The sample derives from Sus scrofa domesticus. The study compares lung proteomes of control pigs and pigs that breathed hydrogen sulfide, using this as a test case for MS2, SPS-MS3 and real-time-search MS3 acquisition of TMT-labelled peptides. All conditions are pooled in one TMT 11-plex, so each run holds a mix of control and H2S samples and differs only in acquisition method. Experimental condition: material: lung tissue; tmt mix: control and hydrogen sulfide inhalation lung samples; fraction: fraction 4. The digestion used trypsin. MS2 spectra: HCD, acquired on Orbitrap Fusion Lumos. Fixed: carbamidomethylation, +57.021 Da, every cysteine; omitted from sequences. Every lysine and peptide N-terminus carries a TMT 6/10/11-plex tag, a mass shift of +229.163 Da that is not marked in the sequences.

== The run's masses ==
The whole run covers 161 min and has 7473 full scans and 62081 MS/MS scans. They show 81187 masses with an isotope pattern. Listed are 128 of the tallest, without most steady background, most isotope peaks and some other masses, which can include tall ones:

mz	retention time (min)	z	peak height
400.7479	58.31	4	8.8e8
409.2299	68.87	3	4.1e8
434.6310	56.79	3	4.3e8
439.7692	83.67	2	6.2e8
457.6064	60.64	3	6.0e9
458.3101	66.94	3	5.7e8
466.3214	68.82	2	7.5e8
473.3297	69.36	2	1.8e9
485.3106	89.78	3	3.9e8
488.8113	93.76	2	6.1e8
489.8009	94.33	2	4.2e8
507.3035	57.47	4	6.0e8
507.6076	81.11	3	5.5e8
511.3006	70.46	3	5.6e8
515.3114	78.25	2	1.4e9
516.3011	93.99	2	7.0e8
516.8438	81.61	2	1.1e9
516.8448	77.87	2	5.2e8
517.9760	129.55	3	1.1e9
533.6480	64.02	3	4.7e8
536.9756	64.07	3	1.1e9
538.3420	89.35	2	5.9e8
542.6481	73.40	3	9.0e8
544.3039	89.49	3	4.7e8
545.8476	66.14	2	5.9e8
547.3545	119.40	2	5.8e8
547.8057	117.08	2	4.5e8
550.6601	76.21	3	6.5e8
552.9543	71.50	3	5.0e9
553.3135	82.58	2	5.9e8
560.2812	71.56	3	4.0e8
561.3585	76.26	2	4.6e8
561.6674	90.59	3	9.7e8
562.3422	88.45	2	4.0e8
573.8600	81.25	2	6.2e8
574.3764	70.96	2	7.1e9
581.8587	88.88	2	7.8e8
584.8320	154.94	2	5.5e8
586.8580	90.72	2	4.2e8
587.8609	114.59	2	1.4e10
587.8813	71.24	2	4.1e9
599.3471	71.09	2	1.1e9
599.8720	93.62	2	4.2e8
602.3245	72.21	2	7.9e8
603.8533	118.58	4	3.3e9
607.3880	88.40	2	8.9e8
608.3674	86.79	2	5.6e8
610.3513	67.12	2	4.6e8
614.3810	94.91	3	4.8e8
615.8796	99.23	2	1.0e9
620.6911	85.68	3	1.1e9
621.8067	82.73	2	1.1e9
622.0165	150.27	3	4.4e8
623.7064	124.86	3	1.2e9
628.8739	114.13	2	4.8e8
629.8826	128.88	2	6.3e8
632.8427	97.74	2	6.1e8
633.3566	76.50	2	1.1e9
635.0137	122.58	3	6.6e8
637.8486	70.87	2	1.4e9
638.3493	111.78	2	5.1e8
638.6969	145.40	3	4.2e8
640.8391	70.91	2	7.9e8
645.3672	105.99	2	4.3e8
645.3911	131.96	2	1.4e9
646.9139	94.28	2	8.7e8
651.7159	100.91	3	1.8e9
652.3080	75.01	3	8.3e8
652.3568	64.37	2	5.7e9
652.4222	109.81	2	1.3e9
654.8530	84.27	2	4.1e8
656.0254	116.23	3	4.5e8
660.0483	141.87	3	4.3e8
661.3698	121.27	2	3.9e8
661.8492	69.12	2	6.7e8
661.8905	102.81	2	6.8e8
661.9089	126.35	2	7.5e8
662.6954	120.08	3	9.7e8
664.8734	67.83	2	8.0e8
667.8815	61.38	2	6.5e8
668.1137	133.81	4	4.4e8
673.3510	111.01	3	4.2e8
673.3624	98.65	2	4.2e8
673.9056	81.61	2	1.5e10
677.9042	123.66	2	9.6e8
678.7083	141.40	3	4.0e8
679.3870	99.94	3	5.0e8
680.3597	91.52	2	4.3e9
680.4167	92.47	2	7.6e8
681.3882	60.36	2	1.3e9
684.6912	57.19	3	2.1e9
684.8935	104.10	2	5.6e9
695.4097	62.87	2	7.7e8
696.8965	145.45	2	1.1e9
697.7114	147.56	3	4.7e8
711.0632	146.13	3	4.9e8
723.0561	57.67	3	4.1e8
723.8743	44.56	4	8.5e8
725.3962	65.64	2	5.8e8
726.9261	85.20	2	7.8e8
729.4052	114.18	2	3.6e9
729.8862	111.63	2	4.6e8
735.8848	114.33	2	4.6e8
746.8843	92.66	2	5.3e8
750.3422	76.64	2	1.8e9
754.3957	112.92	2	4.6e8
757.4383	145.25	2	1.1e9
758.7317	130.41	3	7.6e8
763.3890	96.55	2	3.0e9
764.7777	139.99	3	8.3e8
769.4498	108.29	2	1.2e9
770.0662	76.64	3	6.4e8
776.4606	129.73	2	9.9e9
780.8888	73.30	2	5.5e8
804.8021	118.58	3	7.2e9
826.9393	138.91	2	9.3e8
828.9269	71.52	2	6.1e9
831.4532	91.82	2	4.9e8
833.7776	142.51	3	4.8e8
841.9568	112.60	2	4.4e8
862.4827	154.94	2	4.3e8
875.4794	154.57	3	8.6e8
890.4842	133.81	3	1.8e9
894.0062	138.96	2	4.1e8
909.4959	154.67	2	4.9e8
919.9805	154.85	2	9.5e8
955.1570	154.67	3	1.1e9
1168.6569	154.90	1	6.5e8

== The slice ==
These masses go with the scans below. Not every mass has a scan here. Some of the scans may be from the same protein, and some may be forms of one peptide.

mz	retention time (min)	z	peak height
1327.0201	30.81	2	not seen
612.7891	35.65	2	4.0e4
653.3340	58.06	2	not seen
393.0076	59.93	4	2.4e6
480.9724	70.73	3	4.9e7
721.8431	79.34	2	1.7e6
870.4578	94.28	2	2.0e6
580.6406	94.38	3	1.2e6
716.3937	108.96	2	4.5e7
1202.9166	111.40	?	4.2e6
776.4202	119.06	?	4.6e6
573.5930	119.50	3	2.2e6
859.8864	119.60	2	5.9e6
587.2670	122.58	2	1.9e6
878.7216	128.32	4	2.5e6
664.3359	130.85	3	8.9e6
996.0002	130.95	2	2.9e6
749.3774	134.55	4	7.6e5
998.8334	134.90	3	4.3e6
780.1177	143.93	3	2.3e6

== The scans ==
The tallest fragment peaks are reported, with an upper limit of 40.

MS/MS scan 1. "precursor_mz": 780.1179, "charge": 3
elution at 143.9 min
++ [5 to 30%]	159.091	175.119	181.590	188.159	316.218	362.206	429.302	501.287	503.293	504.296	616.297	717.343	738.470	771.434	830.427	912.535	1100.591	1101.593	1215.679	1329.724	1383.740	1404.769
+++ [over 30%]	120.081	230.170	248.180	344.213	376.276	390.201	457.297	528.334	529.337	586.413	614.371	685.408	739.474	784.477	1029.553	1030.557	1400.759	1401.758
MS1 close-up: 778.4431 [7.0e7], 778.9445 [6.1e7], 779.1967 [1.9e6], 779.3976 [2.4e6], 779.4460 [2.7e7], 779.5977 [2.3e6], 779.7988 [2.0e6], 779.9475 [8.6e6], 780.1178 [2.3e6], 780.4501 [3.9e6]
What each peak is: cleaved tag = 230.170, y(1) = 376.276, b(3) = 501.287, y(3) = 586.413, b(4) = 614.371, b(5) = 685.408, b(6) = 784.477, b(7) = 912.535
First choice: AAELAVQNEVGLVDNPLK (90%)

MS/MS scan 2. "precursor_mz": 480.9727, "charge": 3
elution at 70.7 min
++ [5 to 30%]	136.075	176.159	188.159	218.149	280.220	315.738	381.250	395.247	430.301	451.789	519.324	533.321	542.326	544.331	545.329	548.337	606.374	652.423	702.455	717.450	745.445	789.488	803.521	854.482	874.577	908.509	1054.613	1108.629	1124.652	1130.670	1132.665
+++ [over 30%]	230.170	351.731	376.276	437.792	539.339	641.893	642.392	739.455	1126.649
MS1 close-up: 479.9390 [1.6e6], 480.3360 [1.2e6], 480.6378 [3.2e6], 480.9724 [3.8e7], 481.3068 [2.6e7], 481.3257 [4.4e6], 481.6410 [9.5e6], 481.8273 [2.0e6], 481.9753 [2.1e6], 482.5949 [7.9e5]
What each peak is: imm Y = 136.075, cleaved tag = 230.170, y(1) = 376.276, y(2) = 539.339, y(3) = 652.423, b(4) = 789.488
First choice: WFLLIYK (90%)

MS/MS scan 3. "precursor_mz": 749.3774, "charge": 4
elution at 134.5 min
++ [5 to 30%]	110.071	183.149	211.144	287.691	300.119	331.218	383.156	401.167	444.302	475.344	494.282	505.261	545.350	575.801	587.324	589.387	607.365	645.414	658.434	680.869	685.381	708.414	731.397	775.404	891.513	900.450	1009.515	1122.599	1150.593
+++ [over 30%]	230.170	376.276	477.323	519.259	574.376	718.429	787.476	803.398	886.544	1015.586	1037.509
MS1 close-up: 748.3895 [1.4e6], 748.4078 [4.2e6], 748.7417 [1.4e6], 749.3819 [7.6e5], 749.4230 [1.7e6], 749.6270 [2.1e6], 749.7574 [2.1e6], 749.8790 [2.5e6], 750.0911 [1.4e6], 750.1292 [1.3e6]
What each peak is: imm H = 110.071, int(IP-CO) = 183.149, int(IP) = 211.144, cleaved tag = 230.170, y(3)++ = 287.691, y(1) = 376.276, a(2) = 444.302, y(2) = 477.323, b(7)++ = 519.259, y(3) = 574.376, b(8)++ = 575.801, b(3) = 587.324, y(4) = 645.414, b(10)++ = 680.869, a(5) = 775.404, b(5) = 803.398, b(6) = 900.450, a(7) = 1009.515, b(7) = 1037.509, a(8) = 1122.599, b(8) = 1150.593
First choice: IEDSEPHIPLIDDTDAEDDAPTK (90%)
Likely interfering peptide: TITLEVEPSDTIENVK (3+, m/z 749.42): y(2) = 475.344, b(3) = 545.350, y(3) = 589.387, b(4) = 658.434, y(4) = 718.429, b(5) = 787.476, b(6) = 886.544, b(7) = 1015.586

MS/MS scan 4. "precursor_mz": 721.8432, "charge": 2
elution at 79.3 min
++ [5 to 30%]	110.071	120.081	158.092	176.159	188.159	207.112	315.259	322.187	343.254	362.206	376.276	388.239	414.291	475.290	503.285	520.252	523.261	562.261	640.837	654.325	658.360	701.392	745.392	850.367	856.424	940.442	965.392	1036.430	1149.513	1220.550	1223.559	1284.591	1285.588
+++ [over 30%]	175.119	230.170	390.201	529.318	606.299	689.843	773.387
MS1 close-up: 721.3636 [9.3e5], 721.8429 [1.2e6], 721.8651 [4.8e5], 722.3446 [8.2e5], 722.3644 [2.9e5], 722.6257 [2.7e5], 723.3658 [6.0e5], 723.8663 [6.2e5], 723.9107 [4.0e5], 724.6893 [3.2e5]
What each peak is: imm F = 120.081, y(1)-NH3 = 158.092, y(1) = 175.119, cleaved tag = 230.170, a(1) = 315.259, y(2) = 322.187, b(1) = 343.254, b(2) = 414.291, y(4) = 523.261, b(3) = 529.318, y(5)-CH4SO = 606.299, b(4) = 658.360, precursor-CH4SO++ = 689.843, a(5) = 745.392, b(5) = 773.387, y(7)-CH4SO = 850.367, b(6)-CH4SO = 856.424, y(8)-CH4SO = 965.392, y(9)-CH4SO = 1036.430
First choice: LADEDM[Oxidation]NSFR (99%)

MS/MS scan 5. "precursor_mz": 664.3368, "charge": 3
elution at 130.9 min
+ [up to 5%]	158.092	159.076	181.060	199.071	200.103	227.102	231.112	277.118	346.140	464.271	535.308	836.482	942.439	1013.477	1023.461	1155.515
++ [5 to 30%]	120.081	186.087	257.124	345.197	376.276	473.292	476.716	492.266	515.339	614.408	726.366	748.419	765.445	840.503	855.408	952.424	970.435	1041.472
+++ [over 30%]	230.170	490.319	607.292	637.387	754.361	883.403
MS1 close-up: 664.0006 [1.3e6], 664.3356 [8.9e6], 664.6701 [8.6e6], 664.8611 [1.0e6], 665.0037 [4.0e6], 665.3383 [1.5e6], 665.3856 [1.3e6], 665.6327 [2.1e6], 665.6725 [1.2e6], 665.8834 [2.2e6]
What each peak is: imm F = 120.081, int(AN-CO) = 158.092, int(SA) = 159.076, int(AN) = 186.087, int(AQ) = 200.103, cleaved tag = 230.170, int(ANA) = 257.124, int(FE) = 277.118, b(1) = 345.197, y(1) = 376.276, a(2) = 464.271, y(2)-NH3 = 473.292, y(2) = 490.319, b(2) = 492.266, b(3) = 607.292, y(3) = 637.387, a(4) = 726.366, y(4)-NH3 = 748.419, b(4) = 754.361, y(4) = 765.445, y(5) = 836.482, a(5) = 855.408, b(5) = 883.403, a(6) = 942.439, b(6)-H2O = 952.424, b(6) = 970.435, a(7) = 1013.477, b(7)-H2O = 1023.461, b(7) = 1041.472, b(8) = 1155.515
First choice: DFDFESANAQFNK (99%)

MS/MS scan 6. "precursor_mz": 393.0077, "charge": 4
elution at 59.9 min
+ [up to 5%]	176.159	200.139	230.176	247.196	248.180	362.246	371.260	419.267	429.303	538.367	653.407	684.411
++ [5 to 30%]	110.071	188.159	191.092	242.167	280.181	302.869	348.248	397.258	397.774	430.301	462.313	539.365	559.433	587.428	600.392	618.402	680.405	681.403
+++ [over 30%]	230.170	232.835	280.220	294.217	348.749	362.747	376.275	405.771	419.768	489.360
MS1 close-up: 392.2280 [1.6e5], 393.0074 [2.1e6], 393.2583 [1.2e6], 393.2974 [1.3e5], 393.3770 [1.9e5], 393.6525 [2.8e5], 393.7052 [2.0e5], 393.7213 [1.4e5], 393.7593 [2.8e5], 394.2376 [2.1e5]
What each peak is: imm H = 110.071, cleaved tag = 230.170, b(2)+++ = 242.167, b(3)+++ = 280.181, b(1)++ = 294.217, b(2)++ = 362.747, y(1) = 376.275, b(3)++ = 419.768, y(2) = 489.360, a(1) = 559.433, b(1) = 587.428, y(3)-H2O = 600.392, y(3) = 618.402
First choice: KHNIELK (90%)

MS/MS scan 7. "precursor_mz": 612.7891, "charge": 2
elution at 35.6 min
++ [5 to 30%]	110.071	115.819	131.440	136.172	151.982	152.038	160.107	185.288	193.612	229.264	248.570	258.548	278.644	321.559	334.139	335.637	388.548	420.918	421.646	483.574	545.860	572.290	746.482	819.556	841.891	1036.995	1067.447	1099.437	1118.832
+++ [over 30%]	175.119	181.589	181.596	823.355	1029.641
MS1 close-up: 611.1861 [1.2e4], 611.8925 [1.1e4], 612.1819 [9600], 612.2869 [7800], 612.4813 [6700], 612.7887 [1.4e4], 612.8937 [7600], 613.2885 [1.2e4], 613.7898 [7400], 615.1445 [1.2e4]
What each peak is: none made
First choice: unknown

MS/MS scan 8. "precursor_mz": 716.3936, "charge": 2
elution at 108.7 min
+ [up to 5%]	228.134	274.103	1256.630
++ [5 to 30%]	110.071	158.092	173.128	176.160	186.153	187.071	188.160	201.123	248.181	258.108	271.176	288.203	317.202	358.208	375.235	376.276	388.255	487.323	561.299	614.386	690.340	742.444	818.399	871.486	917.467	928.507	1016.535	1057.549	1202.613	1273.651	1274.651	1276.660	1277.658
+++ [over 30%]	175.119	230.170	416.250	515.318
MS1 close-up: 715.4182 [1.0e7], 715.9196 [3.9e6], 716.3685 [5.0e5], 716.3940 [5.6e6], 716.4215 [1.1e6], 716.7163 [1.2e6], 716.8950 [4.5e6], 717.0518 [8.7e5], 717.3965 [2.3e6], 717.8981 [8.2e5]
What each peak is: y(1)-NH3 = 158.092, int(SI-CO) = 173.128, y(1) = 175.119, int(EG) = 187.071, int(SI) = 201.123, int(VQ) = 228.134, cleaved tag = 230.170, int(QE) = 258.108, y(2)-NH3 = 271.176, int(GES) = 274.103, y(2) = 288.203, y(3)-NH3 = 358.208, y(3) = 375.235, a(1) = 388.255, b(1) = 416.250, a(2) = 487.323, b(2) = 515.318, y(5) = 561.299, b(3) = 614.386, y(6) = 690.340, b(4) = 742.444, y(7) = 818.399, b(5) = 871.486, y(8) = 917.467, b(6) = 928.507, y(9) = 1016.535, b(7) = 1057.549
First choice: WVVQEGESIR (99%)

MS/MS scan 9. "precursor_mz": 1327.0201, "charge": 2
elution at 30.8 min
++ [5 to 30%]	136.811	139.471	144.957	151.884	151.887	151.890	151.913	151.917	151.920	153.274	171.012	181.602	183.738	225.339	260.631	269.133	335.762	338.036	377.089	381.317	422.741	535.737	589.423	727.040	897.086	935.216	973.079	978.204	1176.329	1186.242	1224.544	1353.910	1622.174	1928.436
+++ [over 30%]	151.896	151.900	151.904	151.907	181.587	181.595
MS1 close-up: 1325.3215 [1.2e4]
What each peak is: none made
First choice: unknown

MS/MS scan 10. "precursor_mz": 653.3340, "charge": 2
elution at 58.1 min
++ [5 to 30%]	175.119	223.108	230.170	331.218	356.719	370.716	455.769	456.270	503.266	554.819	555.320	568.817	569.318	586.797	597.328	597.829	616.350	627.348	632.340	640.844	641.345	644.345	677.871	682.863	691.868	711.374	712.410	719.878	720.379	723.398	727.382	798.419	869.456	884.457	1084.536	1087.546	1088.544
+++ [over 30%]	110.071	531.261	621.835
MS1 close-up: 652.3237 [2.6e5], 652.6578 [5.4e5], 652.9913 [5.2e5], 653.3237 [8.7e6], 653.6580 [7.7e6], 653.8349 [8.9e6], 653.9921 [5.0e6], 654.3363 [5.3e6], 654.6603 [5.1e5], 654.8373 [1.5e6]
What each peak is: none made
First choice: no peptide assigned

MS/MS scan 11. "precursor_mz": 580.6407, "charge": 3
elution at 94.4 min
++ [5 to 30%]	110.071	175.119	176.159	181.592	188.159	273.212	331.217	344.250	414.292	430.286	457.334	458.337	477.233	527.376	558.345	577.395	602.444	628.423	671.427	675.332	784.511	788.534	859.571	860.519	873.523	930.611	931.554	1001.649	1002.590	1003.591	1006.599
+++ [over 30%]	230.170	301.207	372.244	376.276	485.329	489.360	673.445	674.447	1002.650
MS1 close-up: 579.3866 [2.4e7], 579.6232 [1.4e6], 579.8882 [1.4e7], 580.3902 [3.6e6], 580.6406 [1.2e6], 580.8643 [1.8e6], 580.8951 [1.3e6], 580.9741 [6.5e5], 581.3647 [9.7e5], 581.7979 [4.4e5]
What each peak is: cleaved tag = 230.170, y(1) = 376.276, b(2) = 477.233, y(2) = 489.360, y(3) = 602.444, b(4) = 675.332
First choice: SCPTCTDSLLK (99%)
Likely interfering peptide: ALLTTGSLR (2+, m/z 580.86): y(1) = 175.119, b(2) = 414.292, b(3) = 527.376, b(4) = 628.423, y(8) = 860.519, b(7) = 873.523

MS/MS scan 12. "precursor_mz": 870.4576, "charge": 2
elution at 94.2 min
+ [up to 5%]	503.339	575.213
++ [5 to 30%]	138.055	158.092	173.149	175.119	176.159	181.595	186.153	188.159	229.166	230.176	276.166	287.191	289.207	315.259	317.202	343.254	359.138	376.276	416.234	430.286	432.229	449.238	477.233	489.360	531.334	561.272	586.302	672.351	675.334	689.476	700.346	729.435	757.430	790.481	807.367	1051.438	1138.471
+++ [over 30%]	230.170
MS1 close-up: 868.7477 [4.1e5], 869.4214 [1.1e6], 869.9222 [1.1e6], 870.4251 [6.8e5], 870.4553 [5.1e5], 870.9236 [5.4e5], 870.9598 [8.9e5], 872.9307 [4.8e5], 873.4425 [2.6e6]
Same neutral mass as scan 11, in a different charge state and at about the same time. The peaks in common include scan 11's b(2), b(4), y(1) and y(2).
What each peak is: cleaved tag = 230.170, a(1) = 289.207, b(1) = 317.202, int(CPT) = 359.138, y(1) = 376.276, a(2) = 449.238, b(2) = 477.233, y(2) = 489.360, int(PTCTD) = 575.213, b(4) = 675.334, y(4) = 689.476, b(7) = 1051.438, b(8) = 1138.471
First choice: SCPTCTDSLLK (99%)

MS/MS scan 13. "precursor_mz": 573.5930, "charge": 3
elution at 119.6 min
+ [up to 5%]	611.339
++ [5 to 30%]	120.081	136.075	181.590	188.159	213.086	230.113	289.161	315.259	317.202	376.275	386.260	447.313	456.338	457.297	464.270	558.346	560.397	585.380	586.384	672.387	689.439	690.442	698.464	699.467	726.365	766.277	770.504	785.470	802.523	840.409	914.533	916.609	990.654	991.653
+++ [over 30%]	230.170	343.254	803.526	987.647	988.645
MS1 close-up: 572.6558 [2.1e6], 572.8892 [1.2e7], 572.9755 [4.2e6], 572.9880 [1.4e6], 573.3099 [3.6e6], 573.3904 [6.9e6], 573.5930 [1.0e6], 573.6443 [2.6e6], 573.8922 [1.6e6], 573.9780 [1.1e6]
What each peak is: imm F = 120.081, cleaved tag = 230.170, y(2) = 289.161, b(1) = 317.202, b(2) = 464.270, b(3) = 611.339, b(4) = 726.365, y(6) = 766.277, b(5) = 840.409
First choice: SFFDNISCDDNR (90%)

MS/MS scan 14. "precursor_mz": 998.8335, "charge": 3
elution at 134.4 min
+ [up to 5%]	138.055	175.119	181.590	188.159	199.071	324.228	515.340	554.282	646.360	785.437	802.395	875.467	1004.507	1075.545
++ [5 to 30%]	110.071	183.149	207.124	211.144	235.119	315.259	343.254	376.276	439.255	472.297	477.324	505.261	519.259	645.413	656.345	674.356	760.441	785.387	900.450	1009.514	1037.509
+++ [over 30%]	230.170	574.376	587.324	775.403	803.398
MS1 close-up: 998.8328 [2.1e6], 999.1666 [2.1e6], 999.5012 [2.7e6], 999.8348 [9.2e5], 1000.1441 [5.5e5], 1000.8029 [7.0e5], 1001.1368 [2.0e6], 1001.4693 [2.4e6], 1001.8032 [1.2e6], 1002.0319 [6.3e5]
The same neutral mass as scan 3, in a different charge state and at about the same time. Recurring here: scan 3's b(5), b(6), b(7), b(7)++, y(1), y(2), y(3) and y(4).
What each peak is: imm H = 110.071, int(IP-CO) = 183.149, int(PH-CO) = 207.124, int(IP) = 211.144, cleaved tag = 230.170, int(PH) = 235.119, a(1) = 315.259, int(IPL) = 324.228, b(1) = 343.254, y(1) = 376.276, int(PLID) = 439.255, b(2) = 472.297, y(2) = 477.324, b(7)++ = 519.259, int(PLIDD) = 554.282, y(3) = 574.376, b(3) = 587.324, y(4) = 645.413, a(4) = 646.360, b(4)-H2O = 656.345, b(4) = 674.356, y(5) = 760.441, a(5) = 775.403, b(5)-H2O = 785.387, b(5) = 803.398, y(6) = 875.467, b(6) = 900.450, y(7) = 1004.507, a(7) = 1009.514, b(7) = 1037.509, y(8) = 1075.545
First choice: IEDSEPHIPLIDDTDAEDDAPTK (99%)

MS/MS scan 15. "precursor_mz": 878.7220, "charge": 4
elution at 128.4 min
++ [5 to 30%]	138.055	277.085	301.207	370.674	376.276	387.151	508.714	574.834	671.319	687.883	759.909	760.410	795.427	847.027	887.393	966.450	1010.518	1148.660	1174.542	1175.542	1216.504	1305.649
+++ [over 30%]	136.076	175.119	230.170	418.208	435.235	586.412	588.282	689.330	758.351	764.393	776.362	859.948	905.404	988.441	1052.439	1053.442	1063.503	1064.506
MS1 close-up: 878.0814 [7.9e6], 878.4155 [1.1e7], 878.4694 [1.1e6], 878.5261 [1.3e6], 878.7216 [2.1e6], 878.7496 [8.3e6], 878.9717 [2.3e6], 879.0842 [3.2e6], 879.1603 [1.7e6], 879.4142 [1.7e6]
What each peak is: y(1) = 175.119, cleaved tag = 230.170, b(9)++ = 574.834, b(11)++ = 687.883, b(13)++ = 759.909, b(13)++ 13C = 760.410, b(14)++ = 795.427, b(15)++ = 859.948, y(9) = 1010.518, b(9) = 1148.660
First choice: LRPAPPGTEPESGAELQITLVDCPGHASLIR via the M+1 peak (60%); or none of these (40%)

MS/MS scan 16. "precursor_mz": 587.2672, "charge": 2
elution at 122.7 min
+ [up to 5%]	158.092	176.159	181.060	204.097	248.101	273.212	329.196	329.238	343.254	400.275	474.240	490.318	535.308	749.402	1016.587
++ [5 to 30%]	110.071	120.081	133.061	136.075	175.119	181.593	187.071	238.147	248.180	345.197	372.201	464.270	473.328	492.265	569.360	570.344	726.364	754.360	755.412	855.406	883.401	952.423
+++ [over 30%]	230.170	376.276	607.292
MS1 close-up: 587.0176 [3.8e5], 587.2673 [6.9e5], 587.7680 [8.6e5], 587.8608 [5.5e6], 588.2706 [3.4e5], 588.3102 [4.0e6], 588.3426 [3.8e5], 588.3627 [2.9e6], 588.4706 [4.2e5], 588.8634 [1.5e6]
Compared with scan 5, this peptide measures about 817.47 Da lighter. Shared peaks include that scan's b(1), b(2), b(3), b(4) and b(5).
What each peak is: imm F = 120.081, y(1) = 133.061, y(2)-NH3 = 187.071, y(2) = 204.097, cleaved tag = 230.170, b(1) = 345.197, a(2) = 464.270, b(2) = 492.265, b(3) = 607.292, a(4) = 726.364, b(4) = 754.360, a(5) = 855.406, b(5) = 883.401, b(6)-H2O = 952.423
First choice: DFDFESAN (99%)

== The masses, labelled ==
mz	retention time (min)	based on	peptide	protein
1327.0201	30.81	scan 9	not assigned	-
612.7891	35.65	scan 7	not assigned	-
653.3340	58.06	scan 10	not assigned	-
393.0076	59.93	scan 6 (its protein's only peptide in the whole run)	KHNIELK	Sushi domain-containing protein (A0A8D0U0D7) (rests on one peptide)
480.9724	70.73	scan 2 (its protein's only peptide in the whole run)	WFLLIYK	RNF121 (rests on one peptide)
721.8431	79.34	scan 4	LADEDM[Oxidation]NSFR	ITIH3
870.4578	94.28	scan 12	SCPTCTDSLLK	ITIH3
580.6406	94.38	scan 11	SCPTCTDSLLK	ITIH3
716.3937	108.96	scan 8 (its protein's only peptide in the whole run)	WVVQEGESIR	FCGR3A (rests on one peptide)
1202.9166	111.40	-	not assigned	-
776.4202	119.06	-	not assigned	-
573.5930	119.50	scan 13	SFFDNISCDDNR	LSM14A
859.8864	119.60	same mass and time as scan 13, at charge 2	SFFDNISCDDNR	LSM14A
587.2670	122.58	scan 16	DFDFESAN	LSM14A
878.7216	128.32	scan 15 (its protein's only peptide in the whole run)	LRPAPPGTEPESGAELQITLVDCPGHASLIR via the M+1 peak (uncertain)	EEFSEC, if the peptide is right (rests on one peptide)
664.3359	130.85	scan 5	DFDFESANAQFNK	LSM14A
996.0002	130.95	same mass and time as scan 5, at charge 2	DFDFESANAQFNK	LSM14A
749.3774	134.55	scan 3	IEDSEPHIPLIDDTDAEDDAPTK	ATP2B1
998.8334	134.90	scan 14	IEDSEPHIPLIDDTDAEDDAPTK	ATP2B1
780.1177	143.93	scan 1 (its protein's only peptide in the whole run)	AAELAVQNEVGLVDNPLK	DnaJ homolog subfamily C member 17 (A0A8D1HHR6) (rests on one peptide)

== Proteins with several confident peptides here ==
- Scans 4, 11 and 12: 2 peptides of Inter-alpha-trypsin inhibitor heavy chain H3 (ITIH3, A0A8D1VC03). These scans cover residues 235-245 and 507-516 of its 908 residues.
- Scans 5, 13 and 16: 3 peptides of LSM14A mRNA processing body assembly factor (LSM14A, A0A8D0VWA3). These scans cover residues 299-311 and 372-383 of its 467 residues.